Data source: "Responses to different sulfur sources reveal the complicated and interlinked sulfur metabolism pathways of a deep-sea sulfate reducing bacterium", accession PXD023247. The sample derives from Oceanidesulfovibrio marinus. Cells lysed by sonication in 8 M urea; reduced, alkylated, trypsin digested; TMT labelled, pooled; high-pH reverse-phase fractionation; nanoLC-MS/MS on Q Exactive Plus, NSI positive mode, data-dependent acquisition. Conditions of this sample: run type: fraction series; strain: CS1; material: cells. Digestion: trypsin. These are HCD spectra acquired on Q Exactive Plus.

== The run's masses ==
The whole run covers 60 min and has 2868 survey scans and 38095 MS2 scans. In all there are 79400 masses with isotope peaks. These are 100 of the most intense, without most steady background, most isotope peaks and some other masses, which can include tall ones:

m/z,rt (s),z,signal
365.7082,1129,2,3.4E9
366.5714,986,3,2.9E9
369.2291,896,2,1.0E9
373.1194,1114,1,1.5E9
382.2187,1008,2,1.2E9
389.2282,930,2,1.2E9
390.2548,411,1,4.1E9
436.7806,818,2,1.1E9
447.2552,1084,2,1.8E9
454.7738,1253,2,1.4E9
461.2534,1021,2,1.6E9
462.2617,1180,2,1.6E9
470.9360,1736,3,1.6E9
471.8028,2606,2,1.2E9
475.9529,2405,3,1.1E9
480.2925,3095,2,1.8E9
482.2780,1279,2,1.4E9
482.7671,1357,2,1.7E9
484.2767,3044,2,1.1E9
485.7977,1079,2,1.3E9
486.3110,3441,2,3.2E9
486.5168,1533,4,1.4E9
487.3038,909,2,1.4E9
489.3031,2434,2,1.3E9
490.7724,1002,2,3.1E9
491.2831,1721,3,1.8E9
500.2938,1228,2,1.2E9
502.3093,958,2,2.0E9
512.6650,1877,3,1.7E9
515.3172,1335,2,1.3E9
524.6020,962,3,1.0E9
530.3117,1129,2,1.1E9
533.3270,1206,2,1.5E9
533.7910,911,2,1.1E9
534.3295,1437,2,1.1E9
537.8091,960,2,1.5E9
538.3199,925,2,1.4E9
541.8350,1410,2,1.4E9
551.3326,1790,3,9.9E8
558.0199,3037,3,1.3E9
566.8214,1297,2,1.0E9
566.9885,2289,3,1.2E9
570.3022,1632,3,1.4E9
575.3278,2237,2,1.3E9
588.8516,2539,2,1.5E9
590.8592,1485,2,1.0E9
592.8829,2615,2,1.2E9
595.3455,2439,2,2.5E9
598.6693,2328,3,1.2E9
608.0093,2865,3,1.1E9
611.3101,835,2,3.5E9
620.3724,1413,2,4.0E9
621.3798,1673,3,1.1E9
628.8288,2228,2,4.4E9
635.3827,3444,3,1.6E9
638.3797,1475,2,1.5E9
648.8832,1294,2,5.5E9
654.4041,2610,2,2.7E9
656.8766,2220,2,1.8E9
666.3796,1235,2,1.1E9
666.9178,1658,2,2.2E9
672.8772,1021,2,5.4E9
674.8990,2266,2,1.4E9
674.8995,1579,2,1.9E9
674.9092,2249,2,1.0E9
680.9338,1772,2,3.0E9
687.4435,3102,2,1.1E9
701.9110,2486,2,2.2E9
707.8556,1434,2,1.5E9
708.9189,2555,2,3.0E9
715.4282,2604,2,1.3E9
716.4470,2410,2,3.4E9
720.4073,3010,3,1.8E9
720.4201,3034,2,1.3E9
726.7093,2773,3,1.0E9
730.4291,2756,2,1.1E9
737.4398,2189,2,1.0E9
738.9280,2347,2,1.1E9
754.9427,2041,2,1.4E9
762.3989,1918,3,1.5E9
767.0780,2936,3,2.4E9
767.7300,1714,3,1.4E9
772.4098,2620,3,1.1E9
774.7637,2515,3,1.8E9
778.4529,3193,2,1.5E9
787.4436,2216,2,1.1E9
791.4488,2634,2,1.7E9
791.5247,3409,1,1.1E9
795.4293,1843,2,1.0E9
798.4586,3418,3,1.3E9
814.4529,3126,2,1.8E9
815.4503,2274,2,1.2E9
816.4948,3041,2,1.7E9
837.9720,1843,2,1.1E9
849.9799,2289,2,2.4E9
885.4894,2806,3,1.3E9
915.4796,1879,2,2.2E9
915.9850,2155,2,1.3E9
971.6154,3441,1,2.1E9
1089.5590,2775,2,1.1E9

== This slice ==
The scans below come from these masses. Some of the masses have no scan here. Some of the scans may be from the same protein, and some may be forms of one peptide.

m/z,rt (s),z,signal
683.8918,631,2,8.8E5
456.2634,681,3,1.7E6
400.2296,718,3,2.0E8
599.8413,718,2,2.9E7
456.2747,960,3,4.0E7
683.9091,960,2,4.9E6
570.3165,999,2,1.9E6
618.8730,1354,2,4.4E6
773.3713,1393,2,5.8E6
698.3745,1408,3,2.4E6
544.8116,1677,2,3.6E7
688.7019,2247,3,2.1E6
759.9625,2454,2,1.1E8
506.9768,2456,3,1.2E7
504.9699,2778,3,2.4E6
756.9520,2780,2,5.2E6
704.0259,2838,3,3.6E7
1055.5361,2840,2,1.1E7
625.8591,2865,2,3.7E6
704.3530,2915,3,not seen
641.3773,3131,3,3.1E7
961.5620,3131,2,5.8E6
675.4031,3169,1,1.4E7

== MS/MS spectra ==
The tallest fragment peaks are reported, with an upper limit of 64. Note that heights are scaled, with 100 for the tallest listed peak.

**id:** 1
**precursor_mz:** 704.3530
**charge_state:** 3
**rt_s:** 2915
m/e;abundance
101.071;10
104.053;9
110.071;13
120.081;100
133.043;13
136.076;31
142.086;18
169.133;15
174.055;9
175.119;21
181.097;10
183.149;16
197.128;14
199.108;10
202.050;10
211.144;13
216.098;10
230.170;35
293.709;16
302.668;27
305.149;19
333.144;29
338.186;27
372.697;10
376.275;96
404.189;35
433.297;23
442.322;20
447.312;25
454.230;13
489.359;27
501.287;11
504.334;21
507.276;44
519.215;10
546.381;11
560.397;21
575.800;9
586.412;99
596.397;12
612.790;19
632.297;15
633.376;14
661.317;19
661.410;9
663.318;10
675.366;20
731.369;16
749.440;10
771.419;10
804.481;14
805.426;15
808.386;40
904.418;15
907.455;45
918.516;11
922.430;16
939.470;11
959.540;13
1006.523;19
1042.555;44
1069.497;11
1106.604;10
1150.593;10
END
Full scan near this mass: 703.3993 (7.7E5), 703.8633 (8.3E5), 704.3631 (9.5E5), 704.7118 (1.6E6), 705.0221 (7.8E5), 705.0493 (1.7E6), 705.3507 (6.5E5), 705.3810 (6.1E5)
Call: (+229.16)-YNPAC(+57.02)SFPTIVLN(+0.98)GGDR (confidence 99%)
Ions assigned:
m/z 175.119: y1
m/z 404.189: y4
m/z 519.215: y5
m/z 632.297: y6
m/z 731.369: y7
m/z 1042.555: y10
m/z 507.276: b2
m/z 675.366: b4
m/z 922.430: b6
m/z 1069.497: b7
m/z 904.418: b6-H2O
m/z 120.081: imm(F)
m/z 133.043: imm(C(cam))
m/z 136.076: imm(Y)
m/z 230.170: cleaved tag

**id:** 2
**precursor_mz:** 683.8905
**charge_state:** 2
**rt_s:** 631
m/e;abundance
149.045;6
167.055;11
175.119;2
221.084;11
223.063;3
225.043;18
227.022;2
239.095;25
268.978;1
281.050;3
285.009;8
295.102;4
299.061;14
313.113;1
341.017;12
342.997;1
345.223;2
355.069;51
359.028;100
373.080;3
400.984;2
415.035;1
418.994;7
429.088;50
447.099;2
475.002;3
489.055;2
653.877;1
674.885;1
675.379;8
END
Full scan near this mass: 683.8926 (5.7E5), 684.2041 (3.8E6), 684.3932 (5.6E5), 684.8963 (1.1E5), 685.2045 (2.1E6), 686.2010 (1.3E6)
Call: (+229.16)-RIEAHGELGR (confidence 60%) / none of these (confidence 40%)
Ions assigned:
m/z 175.119: y1
m/z 345.223: y3
m/z 674.885: p-H2O^2
m/z 675.379: p-NH3^2

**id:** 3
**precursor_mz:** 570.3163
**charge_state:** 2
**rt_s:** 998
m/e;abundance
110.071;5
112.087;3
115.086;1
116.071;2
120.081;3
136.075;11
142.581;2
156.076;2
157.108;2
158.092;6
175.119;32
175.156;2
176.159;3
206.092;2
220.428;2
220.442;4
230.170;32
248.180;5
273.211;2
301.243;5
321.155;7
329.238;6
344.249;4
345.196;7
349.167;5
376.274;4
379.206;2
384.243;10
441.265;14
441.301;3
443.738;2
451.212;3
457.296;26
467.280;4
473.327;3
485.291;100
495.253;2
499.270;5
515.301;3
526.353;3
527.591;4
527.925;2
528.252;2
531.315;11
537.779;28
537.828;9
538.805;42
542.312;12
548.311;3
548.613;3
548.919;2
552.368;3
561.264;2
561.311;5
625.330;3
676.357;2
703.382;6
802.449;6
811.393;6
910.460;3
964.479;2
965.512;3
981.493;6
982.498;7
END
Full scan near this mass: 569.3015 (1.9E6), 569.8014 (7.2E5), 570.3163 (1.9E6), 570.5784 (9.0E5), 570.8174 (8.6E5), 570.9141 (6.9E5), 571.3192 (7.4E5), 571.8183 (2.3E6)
Call: (+229.16)-VGESTVYR (confidence 99%)
Ions assigned:
m/z 175.119: y1
m/z 625.330: y5
m/z 811.393: y7
m/z 329.238: b1
m/z 515.301: b3
m/z 703.382: b5
m/z 802.449: b6
m/z 965.512: b7
m/z 157.108: y1-H2O
m/z 158.092: y1-NH3
m/z 321.155: y2-NH3
m/z 301.243: a1
m/z 561.311: p-H2O^2
m/z 112.087: imm(R-NH3)
m/z 136.075: imm(Y)
m/z 230.170: cleaved tag

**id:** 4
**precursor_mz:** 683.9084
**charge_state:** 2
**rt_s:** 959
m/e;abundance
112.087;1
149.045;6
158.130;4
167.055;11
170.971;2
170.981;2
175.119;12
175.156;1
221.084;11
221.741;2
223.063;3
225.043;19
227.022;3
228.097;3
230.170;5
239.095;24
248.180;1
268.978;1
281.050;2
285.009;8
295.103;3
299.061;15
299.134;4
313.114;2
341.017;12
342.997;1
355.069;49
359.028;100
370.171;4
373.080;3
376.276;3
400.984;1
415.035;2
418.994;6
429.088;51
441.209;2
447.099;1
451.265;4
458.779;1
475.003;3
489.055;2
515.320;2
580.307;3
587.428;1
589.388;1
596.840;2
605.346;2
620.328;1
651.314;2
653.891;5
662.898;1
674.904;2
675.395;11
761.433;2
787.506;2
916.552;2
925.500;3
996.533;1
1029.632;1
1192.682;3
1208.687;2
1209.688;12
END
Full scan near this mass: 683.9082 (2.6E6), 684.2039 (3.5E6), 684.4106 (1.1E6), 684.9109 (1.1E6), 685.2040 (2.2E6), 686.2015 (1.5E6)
Call: (+229.16)-K(+229.16)AEEIYR (confidence 90%)
Ions assigned:
m/z 175.119: y1
m/z 451.265: y3
m/z 580.307: y4
m/z 587.428: b1
m/z 787.506: b3
m/z 916.552: b4
m/z 458.779: b4^2
m/z 1029.632: b5
m/z 515.320: b5^2
m/z 674.904: p-H2O^2
m/z 675.395: p-NH3^2
m/z 112.087: imm(R-NH3)
m/z 230.170: cleaved tag

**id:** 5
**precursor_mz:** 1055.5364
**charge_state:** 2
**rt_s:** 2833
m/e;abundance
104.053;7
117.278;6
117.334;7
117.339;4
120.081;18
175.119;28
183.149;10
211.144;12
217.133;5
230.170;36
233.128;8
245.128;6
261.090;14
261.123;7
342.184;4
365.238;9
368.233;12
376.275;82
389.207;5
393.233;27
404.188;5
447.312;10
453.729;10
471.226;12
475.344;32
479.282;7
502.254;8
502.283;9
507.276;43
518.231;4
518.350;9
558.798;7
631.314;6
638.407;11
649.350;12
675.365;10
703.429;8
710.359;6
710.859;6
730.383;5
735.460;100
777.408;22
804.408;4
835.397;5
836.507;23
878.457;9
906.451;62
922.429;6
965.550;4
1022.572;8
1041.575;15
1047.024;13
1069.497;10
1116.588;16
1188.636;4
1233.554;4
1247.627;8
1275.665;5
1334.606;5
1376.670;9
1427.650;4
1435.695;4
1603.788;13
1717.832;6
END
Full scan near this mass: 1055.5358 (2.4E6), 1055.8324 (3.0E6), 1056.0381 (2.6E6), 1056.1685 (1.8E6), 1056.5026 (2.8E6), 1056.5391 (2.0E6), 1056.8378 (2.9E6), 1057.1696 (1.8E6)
Against scan 1, this peptide measures about 0.98 Da lighter. Shared peaks include scan 1's b2, b4, b6, b7, y1 and y4. Moved by the same mass: that scan's y5 to 518.231, y6 to 631.314, y7 to 730.383, y10 to 1041.575.
Call: (+229.16)-YNPAC(+57.02)SFPTIVLNGGDR (confidence 99%)
Ions assigned:
m/z 175.119: y1
m/z 404.188: y4
m/z 518.231: y5
m/z 631.314: y6
m/z 730.383: y7
m/z 1041.575: y10
m/z 1188.636: y11
m/z 1275.665: y12
m/z 1435.695: y13
m/z 1603.788: y15
m/z 1717.832: y16
m/z 393.233: b1
m/z 507.276: b2
m/z 675.365: b4
m/z 835.397: b5
m/z 922.429: b6
m/z 1069.497: b7
m/z 365.238: a1
m/z 479.282: a2
m/z 1047.024: p-NH3^2
m/z 120.081: imm(F)
m/z 230.170: cleaved tag

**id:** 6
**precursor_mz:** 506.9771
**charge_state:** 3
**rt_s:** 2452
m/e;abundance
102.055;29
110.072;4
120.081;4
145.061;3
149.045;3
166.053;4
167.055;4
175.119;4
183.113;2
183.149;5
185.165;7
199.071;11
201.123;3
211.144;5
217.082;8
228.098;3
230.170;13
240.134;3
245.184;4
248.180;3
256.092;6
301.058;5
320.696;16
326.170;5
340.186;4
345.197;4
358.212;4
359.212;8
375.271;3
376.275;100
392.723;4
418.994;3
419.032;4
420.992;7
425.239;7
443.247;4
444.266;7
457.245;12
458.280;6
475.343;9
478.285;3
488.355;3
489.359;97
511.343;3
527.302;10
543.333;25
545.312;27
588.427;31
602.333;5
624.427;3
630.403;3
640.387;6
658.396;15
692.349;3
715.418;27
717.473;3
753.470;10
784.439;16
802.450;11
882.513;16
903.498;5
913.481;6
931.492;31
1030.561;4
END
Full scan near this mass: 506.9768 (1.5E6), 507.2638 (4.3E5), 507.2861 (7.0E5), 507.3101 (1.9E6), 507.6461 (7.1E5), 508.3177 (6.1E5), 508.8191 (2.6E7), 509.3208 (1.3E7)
Call: (+229.16)-DLSLGSEVIK(+229.16) (confidence 99%)
Ions assigned:
m/z 376.275: y1
m/z 489.359: y2
m/z 245.184: y2^2
m/z 588.427: y3
m/z 717.473: y4
m/z 345.197: b1
m/z 458.280: b2
m/z 545.312: b3
m/z 658.396: b4
m/z 715.418: b5
m/z 802.450: b6
m/z 931.492: b7
m/z 1030.561: b8
m/z 527.302: b3-H2O
m/z 640.387: b4-H2O
m/z 784.439: b6-H2O
m/z 913.481: b7-H2O
m/z 630.403: a4
m/z 903.498: a7
m/z 145.061: int GS
m/z 183.113: int LS-H2O
m/z 199.071: int SE-H2O
m/z 201.123: int LS
m/z 217.082: int SE
m/z 102.055: imm(E)
m/z 230.170: cleaved tag

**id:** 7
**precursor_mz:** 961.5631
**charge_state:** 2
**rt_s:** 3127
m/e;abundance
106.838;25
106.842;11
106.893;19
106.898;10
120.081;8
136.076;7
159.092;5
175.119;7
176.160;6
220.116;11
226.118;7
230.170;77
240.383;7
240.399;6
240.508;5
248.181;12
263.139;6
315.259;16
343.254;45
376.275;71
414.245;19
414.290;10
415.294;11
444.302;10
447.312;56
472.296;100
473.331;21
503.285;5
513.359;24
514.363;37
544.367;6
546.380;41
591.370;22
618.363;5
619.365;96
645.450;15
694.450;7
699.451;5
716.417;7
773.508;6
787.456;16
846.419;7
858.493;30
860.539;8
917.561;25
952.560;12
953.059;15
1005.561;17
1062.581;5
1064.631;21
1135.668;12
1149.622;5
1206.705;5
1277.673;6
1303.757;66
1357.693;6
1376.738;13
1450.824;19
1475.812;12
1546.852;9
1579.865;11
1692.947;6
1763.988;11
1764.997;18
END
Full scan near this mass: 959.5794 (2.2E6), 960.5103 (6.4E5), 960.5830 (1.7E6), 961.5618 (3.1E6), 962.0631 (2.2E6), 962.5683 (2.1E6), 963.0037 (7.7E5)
Call: (+229.16)-LEFPAAFGSQVVAK(+229.16) (confidence 99%)
Ions assigned:
m/z 376.275: y1
m/z 447.312: y2
m/z 546.380: y3
m/z 645.450: y4
m/z 773.508: y5
m/z 860.539: y6
m/z 917.561: y7
m/z 1064.631: y8
m/z 1135.668: y9
m/z 1206.705: y10
m/z 1303.757: y11
m/z 1450.824: y12
m/z 1579.865: y13
m/z 343.254: b1
m/z 472.296: b2
m/z 619.365: b3
m/z 716.417: b4
m/z 787.456: b5
m/z 858.493: b6
m/z 1005.561: b7
m/z 1062.581: b8
m/z 1149.622: b9
m/z 1277.673: b10
m/z 1376.738: b11
m/z 1475.812: b12
m/z 1546.852: b13
m/z 315.259: a1
m/z 444.302: a2
m/z 591.370: a3
m/z 952.560: p-H2O^2
m/z 120.081: imm(F)
m/z 230.170: cleaved tag
m/z 953.059: p-H2O^2 13C

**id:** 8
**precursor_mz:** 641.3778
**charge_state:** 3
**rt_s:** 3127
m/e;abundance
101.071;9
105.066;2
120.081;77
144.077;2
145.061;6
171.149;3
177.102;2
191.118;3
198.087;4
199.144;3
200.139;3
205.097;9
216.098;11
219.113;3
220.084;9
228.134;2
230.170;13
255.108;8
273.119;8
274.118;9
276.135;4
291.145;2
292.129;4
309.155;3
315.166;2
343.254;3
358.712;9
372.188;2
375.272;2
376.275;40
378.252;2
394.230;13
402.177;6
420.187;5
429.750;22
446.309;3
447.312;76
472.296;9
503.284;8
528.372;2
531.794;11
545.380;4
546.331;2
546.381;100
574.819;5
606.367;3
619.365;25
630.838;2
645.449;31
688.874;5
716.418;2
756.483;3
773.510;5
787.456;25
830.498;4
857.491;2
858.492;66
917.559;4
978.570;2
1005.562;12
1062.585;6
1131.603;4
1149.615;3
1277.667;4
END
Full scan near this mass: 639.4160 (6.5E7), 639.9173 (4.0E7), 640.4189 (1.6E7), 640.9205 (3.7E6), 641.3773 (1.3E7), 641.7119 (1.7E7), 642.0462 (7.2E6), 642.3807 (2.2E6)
The same neutral mass as scan 7, at another charge and at about the same time. Recurring here: scan 7's b9, b10, y1, y2, y3, y4, y5 and y7.
Call: (+229.16)-LEFPAAFGSQVVAK(+229.16) (confidence 99%)
Ions assigned:
m/z 376.275: y1
m/z 447.312: y2
m/z 546.381: y3
m/z 645.449: y4
m/z 773.510: y5
m/z 917.559: y7
m/z 343.254: b1
m/z 472.296: b2
m/z 619.365: b3
m/z 716.418: b4
m/z 787.456: b5
m/z 858.492: b6
m/z 1005.562: b7
m/z 1062.585: b8
m/z 1149.615: b9
m/z 1277.667: b10
m/z 528.372: y3-H2O
m/z 756.483: y5-NH3
m/z 1131.603: b9-H2O
m/z 830.498: a6
m/z 145.061: int GS
m/z 171.149: int VV-CO
m/z 177.102: int FG-CO
m/z 191.118: int AF-CO
m/z 198.087: int SQ-H2O
m/z 199.144: int VV
m/z 200.139: int QV-CO
m/z 205.097: int FG
m/z 216.098: int SQ
m/z 219.113: int AF
m/z 228.134: int QV
m/z 255.108: int GSQ-H2O
m/z 273.119: int GSQ
m/z 274.118: int FGS-H2O
m/z 276.135: int AFG
m/z 292.129: int FGS
m/z 315.166: int SQV
m/z 372.188: int GSQV
m/z 420.187: int FGSQ
m/z 101.071: imm(Q)
m/z 120.081: imm(F)
m/z 230.170: cleaved tag

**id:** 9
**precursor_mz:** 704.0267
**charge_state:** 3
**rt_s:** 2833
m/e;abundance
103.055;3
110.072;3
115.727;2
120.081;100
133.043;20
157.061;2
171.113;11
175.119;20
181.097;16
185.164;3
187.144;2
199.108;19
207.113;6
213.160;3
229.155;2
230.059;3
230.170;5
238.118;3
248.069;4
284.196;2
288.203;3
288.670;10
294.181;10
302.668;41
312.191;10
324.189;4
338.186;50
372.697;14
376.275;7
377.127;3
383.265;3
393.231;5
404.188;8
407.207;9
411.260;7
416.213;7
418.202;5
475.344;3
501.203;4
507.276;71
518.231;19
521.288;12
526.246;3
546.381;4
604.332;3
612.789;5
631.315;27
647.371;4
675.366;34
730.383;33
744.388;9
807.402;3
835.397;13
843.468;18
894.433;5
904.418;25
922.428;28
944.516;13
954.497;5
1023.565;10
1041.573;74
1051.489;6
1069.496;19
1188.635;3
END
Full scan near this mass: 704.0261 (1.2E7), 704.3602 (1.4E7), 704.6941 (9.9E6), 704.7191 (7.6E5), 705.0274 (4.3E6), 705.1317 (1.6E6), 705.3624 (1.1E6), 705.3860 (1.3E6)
The same neutral mass as scan 5, in a different charge state and at about the same time. Shared peaks include that scan's b7, y1, y4, y5, y6, y7, y10 and y11.
Call: (+229.16)-YNPAC(+57.02)SFPTIVLNGGDR (confidence 99%)
Ions assigned:
m/z 175.119: y1
m/z 404.188: y4
m/z 518.231: y5
m/z 631.315: y6
m/z 730.383: y7
m/z 843.468: y8
m/z 944.516: y9
m/z 1041.573: y10
m/z 521.288: y10^2
m/z 1188.635: y11
m/z 393.231: b1
m/z 507.276: b2
m/z 604.332: b3
m/z 675.366: b4
m/z 835.397: b5
m/z 922.428: b6
m/z 1069.496: b7
m/z 501.203: y5-NH3
m/z 1023.565: y10-H2O
m/z 904.418: b6-H2O
m/z 1051.489: b7-H2O
m/z 647.371: a4
m/z 807.402: a5
m/z 894.433: a6
m/z 171.113: int PT-CO
m/z 181.097: int PT-H2O
m/z 185.164: int IV-CO
m/z 199.108: int PT
m/z 213.160: int IV
m/z 230.059: int C(+57.02)S-H2O
m/z 248.069: int C(+57.02)S
m/z 294.181: int PTI-H2O
m/z 312.191: int PTI
m/z 411.260: int PTIV
m/z 120.081: imm(F)
m/z 133.043: imm(C(cam))
m/z 230.170: cleaved tag

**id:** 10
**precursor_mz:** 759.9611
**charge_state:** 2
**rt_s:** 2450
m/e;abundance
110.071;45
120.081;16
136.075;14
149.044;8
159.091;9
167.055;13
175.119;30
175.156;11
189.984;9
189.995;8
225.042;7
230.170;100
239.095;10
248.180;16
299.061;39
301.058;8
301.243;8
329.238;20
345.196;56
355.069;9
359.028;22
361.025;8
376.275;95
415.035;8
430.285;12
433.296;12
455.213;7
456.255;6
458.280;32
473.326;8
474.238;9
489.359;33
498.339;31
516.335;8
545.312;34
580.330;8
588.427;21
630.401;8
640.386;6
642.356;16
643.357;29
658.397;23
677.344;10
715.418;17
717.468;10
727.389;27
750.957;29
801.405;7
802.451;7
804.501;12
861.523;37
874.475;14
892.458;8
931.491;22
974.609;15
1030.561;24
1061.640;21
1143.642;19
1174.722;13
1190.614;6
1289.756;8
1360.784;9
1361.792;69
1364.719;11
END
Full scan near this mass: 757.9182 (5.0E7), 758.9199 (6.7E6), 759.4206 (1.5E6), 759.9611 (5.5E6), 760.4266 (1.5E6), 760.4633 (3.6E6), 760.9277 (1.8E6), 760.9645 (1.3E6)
The same neutral mass as scan 6, at another charge and at about the same time. Shared peaks include that scan's b5, b6, b7, b8, y1, y2, y3 and y4.
Call: (+229.16)-DLSLGSEVIK(+229.16) (confidence 99%)
Ions assigned:
m/z 376.275: y1
m/z 489.359: y2
m/z 588.427: y3
m/z 717.468: y4
m/z 804.501: y5
m/z 861.523: y6
m/z 974.609: y7
m/z 1061.640: y8
m/z 1174.722: y9
m/z 345.196: b1
m/z 458.280: b2
m/z 545.312: b3
m/z 658.397: b4
m/z 715.418: b5
m/z 802.451: b6
m/z 931.491: b7
m/z 1030.561: b8
m/z 1143.642: b9
m/z 640.386: b4-H2O
m/z 430.285: a2
m/z 630.401: a4
m/z 750.957: p-H2O^2
m/z 230.170: cleaved tag

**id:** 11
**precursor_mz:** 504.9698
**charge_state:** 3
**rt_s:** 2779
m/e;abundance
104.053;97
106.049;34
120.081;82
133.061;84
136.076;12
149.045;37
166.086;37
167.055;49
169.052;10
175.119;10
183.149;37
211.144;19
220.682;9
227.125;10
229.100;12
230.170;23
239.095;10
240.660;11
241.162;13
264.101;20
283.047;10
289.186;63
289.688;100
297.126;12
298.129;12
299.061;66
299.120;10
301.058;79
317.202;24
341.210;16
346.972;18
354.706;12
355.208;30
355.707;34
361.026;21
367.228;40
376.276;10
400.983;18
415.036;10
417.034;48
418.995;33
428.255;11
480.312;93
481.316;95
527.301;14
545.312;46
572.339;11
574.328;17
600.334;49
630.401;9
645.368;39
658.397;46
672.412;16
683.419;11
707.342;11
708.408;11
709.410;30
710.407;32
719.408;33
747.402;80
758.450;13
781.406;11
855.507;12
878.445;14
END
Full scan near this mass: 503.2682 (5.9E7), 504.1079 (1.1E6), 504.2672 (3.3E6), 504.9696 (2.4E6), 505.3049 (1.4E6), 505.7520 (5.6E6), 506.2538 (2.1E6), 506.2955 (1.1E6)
Call: (+229.16)-DLSIPLATGLQR (confidence 90%)
Ions assigned:
m/z 175.119: y1
m/z 574.328: y5
m/z 645.368: y6
m/z 758.450: y7
m/z 855.507: y8
m/z 428.255: y8^2
m/z 545.312: b3
m/z 658.397: b4
m/z 527.301: b3-H2O
m/z 317.202: a1
m/z 630.401: a4
m/z 230.170: cleaved tag

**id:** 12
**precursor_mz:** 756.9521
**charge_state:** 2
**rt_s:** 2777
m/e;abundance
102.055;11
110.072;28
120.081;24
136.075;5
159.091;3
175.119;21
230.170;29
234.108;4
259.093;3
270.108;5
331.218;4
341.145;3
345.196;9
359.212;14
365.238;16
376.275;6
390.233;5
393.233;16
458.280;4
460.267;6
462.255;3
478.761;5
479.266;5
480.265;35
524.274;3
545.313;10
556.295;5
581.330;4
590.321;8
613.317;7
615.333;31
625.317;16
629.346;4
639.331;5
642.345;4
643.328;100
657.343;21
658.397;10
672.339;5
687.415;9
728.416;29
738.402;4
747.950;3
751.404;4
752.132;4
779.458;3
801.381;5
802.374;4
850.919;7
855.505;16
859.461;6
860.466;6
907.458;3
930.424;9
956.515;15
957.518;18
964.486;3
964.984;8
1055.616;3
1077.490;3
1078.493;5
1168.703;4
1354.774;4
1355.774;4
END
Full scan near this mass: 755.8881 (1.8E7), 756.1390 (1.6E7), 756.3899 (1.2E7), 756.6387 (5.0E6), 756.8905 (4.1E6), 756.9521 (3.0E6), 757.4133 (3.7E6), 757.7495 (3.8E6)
Same neutral mass as scan 11, in a different charge state and at about the same time. Recurring here: that scan's b3, b4, y1 and y8.
Call: (+229.16)-DLSIPLATGLQR (confidence 90%)
Ions assigned:
m/z 175.119: y1
m/z 855.505: y8
m/z 1055.616: y10
m/z 1168.703: y11
m/z 345.196: b1
m/z 458.280: b2
m/z 545.313: b3
m/z 658.397: b4
m/z 747.950: p-H2O^2
m/z 230.170: cleaved tag

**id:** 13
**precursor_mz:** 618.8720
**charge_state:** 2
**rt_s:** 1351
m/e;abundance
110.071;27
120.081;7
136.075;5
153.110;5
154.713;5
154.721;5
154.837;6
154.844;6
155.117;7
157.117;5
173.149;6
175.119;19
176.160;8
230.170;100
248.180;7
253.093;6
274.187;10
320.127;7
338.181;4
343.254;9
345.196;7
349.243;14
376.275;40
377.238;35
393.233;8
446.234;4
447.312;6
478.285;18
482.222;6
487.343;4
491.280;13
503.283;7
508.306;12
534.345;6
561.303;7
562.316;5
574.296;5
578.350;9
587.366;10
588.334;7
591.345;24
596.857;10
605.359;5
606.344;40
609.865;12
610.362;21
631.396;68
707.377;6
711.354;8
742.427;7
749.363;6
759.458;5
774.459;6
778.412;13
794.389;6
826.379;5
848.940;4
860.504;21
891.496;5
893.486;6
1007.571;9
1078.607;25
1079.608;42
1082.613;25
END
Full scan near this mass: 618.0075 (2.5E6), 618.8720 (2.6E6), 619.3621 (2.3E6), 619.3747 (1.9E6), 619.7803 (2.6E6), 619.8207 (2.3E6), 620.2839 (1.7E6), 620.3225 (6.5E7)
Call: (+229.16)-FTQPSAK(+229.16) (confidence 99%)
Ions assigned:
m/z 376.275: y1
m/z 447.312: y2
m/z 534.345: y3
m/z 631.396: y4
m/z 759.458: y5
m/z 860.504: y6
m/z 377.238: b1
m/z 478.285: b2
m/z 606.344: b3
m/z 742.427: y5-NH3
m/z 588.334: b3-H2O
m/z 349.243: a1
m/z 578.350: a3
m/z 609.865: p-H2O^2
m/z 610.362: p-NH3^2
m/z 120.081: imm(F)
m/z 230.170: cleaved tag

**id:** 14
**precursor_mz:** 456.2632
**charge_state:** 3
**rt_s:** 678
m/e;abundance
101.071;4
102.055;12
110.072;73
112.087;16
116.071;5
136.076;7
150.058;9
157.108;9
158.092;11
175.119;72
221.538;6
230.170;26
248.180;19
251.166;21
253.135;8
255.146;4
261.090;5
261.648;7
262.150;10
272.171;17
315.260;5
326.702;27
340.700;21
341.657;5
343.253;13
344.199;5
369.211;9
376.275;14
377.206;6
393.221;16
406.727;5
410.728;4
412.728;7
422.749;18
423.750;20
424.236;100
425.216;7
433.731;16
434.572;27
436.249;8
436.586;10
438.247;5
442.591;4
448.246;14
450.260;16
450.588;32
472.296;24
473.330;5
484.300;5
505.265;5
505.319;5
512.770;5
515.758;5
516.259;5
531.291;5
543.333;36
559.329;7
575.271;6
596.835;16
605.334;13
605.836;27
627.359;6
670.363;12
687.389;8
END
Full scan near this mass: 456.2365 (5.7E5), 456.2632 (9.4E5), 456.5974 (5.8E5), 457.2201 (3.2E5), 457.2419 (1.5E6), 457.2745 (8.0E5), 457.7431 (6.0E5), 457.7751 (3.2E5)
Call: (+229.16)-IEAHGELGRR (confidence 99%)
Ions assigned:
m/z 175.119: y1
m/z 251.166: y4^2
m/z 687.389: y6
m/z 344.199: y6^2
m/z 412.728: y7^2
m/z 448.246: y8^2
m/z 512.770: y9^2
m/z 343.253: b1
m/z 472.296: b2
m/z 543.333: b3
m/z 340.700: b4^2
m/z 369.211: b5^2
m/z 433.731: b6^2
m/z 596.835: b9^2
m/z 157.108: y1-H2O
m/z 158.092: y1-NH3
m/z 484.300: y4-NH3
m/z 670.363: y6-NH3
m/z 315.260: a1
m/z 450.260: p-H2O^3
m/z 450.588: p-NH3^3
m/z 102.055: imm(E)
m/z 110.072: imm(H)
m/z 112.087: imm(R-NH3)
m/z 230.170: cleaved tag

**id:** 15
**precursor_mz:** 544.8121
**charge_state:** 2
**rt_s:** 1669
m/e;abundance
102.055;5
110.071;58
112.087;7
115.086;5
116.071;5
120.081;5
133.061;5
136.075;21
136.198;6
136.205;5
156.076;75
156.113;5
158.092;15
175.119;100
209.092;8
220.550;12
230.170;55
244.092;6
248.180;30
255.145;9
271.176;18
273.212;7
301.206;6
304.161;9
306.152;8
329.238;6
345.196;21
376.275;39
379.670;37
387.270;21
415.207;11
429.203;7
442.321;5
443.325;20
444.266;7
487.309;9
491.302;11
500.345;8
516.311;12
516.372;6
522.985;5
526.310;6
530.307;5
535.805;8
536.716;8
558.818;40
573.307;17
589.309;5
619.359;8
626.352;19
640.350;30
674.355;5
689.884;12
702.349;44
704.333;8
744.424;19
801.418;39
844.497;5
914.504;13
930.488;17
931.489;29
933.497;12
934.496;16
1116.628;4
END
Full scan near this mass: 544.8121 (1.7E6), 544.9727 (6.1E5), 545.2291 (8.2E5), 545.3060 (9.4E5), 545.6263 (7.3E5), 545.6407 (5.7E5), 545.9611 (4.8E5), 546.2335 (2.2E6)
Call: (+229.16)-DVEEVLR (confidence 99%)
Ions assigned:
m/z 175.119: y1
m/z 387.270: y3
m/z 516.311: y4
m/z 744.424: y6
m/z 345.196: b1
m/z 444.266: b2
m/z 573.307: b3
m/z 702.349: b4
m/z 801.418: b5
m/z 914.504: b6
m/z 158.092: y1-NH3
m/z 271.176: y2-NH3
m/z 674.355: a4
m/z 535.805: p-H2O^2
m/z 102.055: imm(E)
m/z 112.087: imm(R-NH3)
m/z 230.170: cleaved tag

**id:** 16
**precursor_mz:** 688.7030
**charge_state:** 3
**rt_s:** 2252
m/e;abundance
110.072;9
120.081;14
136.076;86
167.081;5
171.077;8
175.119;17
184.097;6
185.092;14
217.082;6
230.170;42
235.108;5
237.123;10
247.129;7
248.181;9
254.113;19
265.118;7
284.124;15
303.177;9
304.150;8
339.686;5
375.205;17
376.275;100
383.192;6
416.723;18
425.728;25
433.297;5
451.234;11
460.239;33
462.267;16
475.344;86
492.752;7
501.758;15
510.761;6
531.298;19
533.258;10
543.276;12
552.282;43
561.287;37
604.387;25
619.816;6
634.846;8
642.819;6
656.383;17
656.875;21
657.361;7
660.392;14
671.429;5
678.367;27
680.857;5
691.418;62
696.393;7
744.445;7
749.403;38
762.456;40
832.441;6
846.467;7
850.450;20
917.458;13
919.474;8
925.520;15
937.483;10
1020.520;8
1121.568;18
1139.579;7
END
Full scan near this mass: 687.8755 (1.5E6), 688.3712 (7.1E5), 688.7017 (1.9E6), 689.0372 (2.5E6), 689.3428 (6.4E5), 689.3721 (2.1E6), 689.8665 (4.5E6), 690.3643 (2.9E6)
Call: (+229.16)-DSVFATSTTYASEVK(+229.16) (confidence 99%)
Ions assigned:
m/z 376.275: y1
m/z 475.344: y2
m/z 604.387: y3
m/z 691.418: y4
m/z 762.456: y5
m/z 925.520: y6
m/z 531.298: b3
m/z 678.367: b4
m/z 749.403: b5
m/z 850.450: b6
m/z 937.483: b7
m/z 1139.579: b9
m/z 744.445: y5-H2O
m/z 832.441: b6-H2O
m/z 919.474: b7-H2O
m/z 1020.520: b8-H2O
m/z 1121.568: b9-H2O
m/z 217.082: int SE
m/z 235.108: int YA
m/z 237.123: int TY-CO
m/z 265.118: int TY
m/z 120.081: imm(F)
m/z 136.076: imm(Y)
m/z 230.170: cleaved tag

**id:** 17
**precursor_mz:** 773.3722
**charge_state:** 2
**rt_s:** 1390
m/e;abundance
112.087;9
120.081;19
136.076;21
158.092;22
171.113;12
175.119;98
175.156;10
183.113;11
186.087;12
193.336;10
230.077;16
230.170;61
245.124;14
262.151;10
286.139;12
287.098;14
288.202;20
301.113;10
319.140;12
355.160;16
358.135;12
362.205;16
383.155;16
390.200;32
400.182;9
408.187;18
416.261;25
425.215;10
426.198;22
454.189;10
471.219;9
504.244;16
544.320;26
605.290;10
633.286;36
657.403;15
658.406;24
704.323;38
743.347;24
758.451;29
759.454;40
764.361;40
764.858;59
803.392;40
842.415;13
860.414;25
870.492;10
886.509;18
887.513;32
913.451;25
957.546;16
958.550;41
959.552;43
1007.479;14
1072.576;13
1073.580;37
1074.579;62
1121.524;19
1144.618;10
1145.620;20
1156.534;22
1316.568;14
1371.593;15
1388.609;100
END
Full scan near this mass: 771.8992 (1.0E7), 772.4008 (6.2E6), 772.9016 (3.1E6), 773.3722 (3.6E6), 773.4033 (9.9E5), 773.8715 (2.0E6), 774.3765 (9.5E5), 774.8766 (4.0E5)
Call: (+229.16)-C(+57.02)NEAVGFNYSR (confidence 99%)
Ions assigned:
m/z 175.119: y1
m/z 262.151: y2
m/z 425.215: y3
m/z 743.347: y6
m/z 842.415: y7
m/z 913.451: y8
m/z 1156.534: y10
m/z 390.200: b1
m/z 504.244: b2
m/z 633.286: b3
m/z 704.323: b4
m/z 803.392: b5
m/z 860.414: b6
m/z 1007.479: b7
m/z 1121.524: b8
m/z 158.092: y1-NH3
m/z 245.124: y2-NH3
m/z 408.187: y3-NH3
m/z 362.205: a1
m/z 605.290: a3
m/z 764.361: p-H2O^2
m/z 764.858: p-NH3^2
m/z 171.113: int AV
m/z 319.140: int GFN
m/z 112.087: imm(R-NH3)
m/z 120.081: imm(F)
m/z 136.076: imm(Y)
m/z 230.170: cleaved tag

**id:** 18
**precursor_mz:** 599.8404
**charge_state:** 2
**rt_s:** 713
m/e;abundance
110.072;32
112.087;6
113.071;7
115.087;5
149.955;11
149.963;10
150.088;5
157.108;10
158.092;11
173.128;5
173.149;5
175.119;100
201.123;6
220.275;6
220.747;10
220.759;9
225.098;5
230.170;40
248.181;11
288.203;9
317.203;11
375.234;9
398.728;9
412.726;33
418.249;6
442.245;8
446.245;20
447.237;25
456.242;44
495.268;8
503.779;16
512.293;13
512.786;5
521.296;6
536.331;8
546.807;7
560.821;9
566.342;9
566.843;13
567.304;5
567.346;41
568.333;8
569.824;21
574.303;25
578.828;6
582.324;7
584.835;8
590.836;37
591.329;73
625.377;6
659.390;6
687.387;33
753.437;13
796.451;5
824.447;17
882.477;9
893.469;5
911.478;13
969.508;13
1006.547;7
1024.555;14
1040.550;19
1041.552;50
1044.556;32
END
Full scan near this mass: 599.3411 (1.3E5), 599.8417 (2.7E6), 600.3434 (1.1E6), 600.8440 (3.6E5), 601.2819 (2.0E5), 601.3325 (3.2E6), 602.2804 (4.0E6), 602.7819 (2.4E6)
Call: (+229.16)-SEQIHSLR (confidence 99%)
Ions assigned:
m/z 175.119: y1
m/z 288.203: y2
m/z 375.234: y3
m/z 512.293: y4
m/z 625.377: y5
m/z 753.437: y6
m/z 882.477: y7
m/z 317.203: b1
m/z 446.245: b2
m/z 574.303: b3
m/z 687.387: b4
m/z 824.447: b5
m/z 412.726: b5^2
m/z 911.478: b6
m/z 456.242: b6^2
m/z 1024.555: b7
m/z 512.786: b7^2
m/z 157.108: y1-H2O
m/z 158.092: y1-NH3
m/z 495.268: y4-NH3
m/z 893.469: b6-H2O
m/z 447.237: b6-H2O^2
m/z 1006.547: b7-H2O
m/z 503.779: b7-H2O^2
m/z 418.249: a2
m/z 659.390: a4
m/z 796.451: a5
m/z 590.836: p-H2O^2
m/z 591.329: p-NH3^2
m/z 173.128: int SL-CO
m/z 201.123: int SL
m/z 225.098: int HS
m/z 110.072: imm(H)
m/z 112.087: imm(R-NH3)
m/z 230.170: cleaved tag

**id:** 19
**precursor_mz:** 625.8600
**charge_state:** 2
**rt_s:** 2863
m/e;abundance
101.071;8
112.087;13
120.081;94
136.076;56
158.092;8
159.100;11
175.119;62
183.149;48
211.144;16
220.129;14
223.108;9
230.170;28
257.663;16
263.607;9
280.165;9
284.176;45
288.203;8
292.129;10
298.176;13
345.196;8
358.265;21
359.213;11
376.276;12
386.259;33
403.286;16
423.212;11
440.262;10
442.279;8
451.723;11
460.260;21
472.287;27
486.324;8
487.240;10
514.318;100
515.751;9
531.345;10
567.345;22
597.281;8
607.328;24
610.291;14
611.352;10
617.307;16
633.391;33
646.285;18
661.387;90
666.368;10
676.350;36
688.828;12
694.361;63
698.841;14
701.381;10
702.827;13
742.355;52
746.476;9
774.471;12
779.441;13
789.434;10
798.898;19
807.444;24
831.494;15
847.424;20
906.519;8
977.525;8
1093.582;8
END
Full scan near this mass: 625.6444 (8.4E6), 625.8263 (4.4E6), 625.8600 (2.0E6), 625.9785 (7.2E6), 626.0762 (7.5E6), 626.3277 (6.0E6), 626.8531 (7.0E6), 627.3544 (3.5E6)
Call: (+229.16)-DGLWYLVR (confidence 45%) / none of these (confidence 55%)
Ions assigned:
m/z 175.119: y1
m/z 906.519: y7
m/z 345.196: b1
m/z 701.381: b4
m/z 977.525: b6
m/z 158.092: y1-NH3
m/z 112.087: imm(R-NH3)
m/z 136.076: imm(Y)
m/z 230.170: cleaved tag

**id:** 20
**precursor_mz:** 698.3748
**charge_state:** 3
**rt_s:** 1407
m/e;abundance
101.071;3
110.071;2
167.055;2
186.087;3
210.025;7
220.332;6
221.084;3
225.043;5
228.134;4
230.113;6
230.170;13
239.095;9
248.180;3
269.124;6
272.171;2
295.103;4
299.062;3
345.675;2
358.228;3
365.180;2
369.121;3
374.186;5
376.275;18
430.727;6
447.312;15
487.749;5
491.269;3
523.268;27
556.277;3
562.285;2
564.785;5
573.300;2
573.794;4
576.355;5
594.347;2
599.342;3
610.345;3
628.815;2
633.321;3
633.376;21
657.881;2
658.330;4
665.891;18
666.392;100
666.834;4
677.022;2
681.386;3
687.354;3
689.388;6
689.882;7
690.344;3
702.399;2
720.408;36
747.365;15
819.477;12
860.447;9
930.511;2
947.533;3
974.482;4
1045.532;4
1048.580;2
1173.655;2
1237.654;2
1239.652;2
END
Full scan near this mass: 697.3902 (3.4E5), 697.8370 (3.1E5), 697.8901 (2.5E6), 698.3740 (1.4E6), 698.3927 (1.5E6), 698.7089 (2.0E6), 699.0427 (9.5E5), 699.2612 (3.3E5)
Call: (+229.16)-M(+15.99)ANAGGLNATQVSGEAK(+229.16) (confidence 99%)
Ions assigned:
m/z 376.275: y1
m/z 447.312: y2
m/z 576.355: y3
m/z 633.376: y4
m/z 720.408: y5
m/z 819.477: y6
m/z 947.533: y7
m/z 1048.580: y8
m/z 562.285: b3
m/z 633.321: b4
m/z 690.344: b5
m/z 747.365: b6
m/z 860.447: b7
m/z 1045.532: b9
m/z 930.511: y7-NH3
m/z 186.087: int AGG
m/z 228.134: int GGL
m/z 101.071: imm(Q)
m/z 230.170: cleaved tag

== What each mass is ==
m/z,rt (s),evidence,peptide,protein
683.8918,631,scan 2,(+229.16)-RIEAHGELGR (uncertain),"Ferrous iron transport protein A (A0A6P1ZES1), if the peptide is right"
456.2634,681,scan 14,(+229.16)-IEAHGELGRR,Ferrous iron transport protein A (A0A6P1ZES1)
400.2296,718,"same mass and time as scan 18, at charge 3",(+229.16)-SEQIHSLR,Ferrous iron transport protein A (A0A6P1ZES1)
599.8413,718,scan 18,(+229.16)-SEQIHSLR,Ferrous iron transport protein A (A0A6P1ZES1)
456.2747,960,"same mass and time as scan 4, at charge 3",(+229.16)-K(+229.16)AEEIYR,Phage portal protein (A0ABX6NCI9)
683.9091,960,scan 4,(+229.16)-K(+229.16)AEEIYR,Phage portal protein (A0ABX6NCI9)
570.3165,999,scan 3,(+229.16)-VGESTVYR,Riboflavin synthase (A0ABX6NF11)
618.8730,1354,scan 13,(+229.16)-FTQPSAK(+229.16),PAS domain S-box protein (A0ABX6ND12)
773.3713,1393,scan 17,(+229.16)-C(+57.02)NEAVGFNYSR,Phage portal protein (A0ABX6NCI9)
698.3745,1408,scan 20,(+229.16)-M(+15.99)ANAGGLNATQVSGEAK(+229.16),Phage portal protein (A0ABX6NCI9)
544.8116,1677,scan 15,(+229.16)-DVEEVLR,PAS domain S-box protein (A0ABX6ND12)
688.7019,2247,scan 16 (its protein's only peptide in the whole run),(+229.16)-DSVFATSTTYASEVK(+229.16),YcaO domain-containing protein (A0ABX6NKT8) (rests on one peptide)
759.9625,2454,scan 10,(+229.16)-DLSLGSEVIK(+229.16),Phage portal protein (A0ABX6NCI9)
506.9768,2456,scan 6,(+229.16)-DLSLGSEVIK(+229.16),Phage portal protein (A0ABX6NCI9)
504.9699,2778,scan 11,(+229.16)-DLSIPLATGLQR,PAS domain S-box protein (A0ABX6ND12)
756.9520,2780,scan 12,(+229.16)-DLSIPLATGLQR,PAS domain S-box protein (A0ABX6ND12)
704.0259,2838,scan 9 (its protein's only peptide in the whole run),(+229.16)-YNPAC(+57.02)SFPTIVLNGGDR,Glutaredoxin family protein (A0A6P1ZF32) (rests on one peptide)
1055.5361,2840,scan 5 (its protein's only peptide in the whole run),(+229.16)-YNPAC(+57.02)SFPTIVLNGGDR,Glutaredoxin family protein (A0A6P1ZF32) (rests on one peptide)
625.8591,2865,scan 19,(+229.16)-DGLWYLVR (only a guess),"PAS domain S-box protein (A0ABX6ND12), if the peptide is right"
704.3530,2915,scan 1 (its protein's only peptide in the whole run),(+229.16)-YNPAC(+57.02)SFPTIVLN(+0.98)GGDR,Glutaredoxin family protein (A0A6P1ZF32) (rests on one peptide)
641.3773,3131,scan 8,(+229.16)-LEFPAAFGSQVVAK(+229.16),Riboflavin synthase (A0ABX6NF11)
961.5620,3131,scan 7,(+229.16)-LEFPAAFGSQVVAK(+229.16),Riboflavin synthase (A0ABX6NF11)
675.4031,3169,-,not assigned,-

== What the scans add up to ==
- Scans 3, 7 and 8: 2 peptides of Riboflavin synthase (E8L03_06635, A0ABX6NF11). These scans cover residues 120-141 of its 228 residues.
- Scans 4, 6, 10, 17 and 20: 4 peptides of Phage portal protein (E8L03_00360, A0ABX6NCI9). These scans cover residues 54-64, 255-264 and 327-350 of its 462 residues.
- Scans 11, 12, 13 and 15: 3 peptides of PAS domain S-box protein (E8L03_00310, A0ABX6ND12). These scans cover residues 583-594, 767-773 and 802-808 of its 984 residues. Scan 19 may belong here too.
- Scans 14 and 18: 2 peptides of Ferrous iron transport protein A (DQK91_19655, A0A6P1ZES1). These scans cover residues 2-9 and 22-31 of its 83 residues. Scan 2 may belong here too.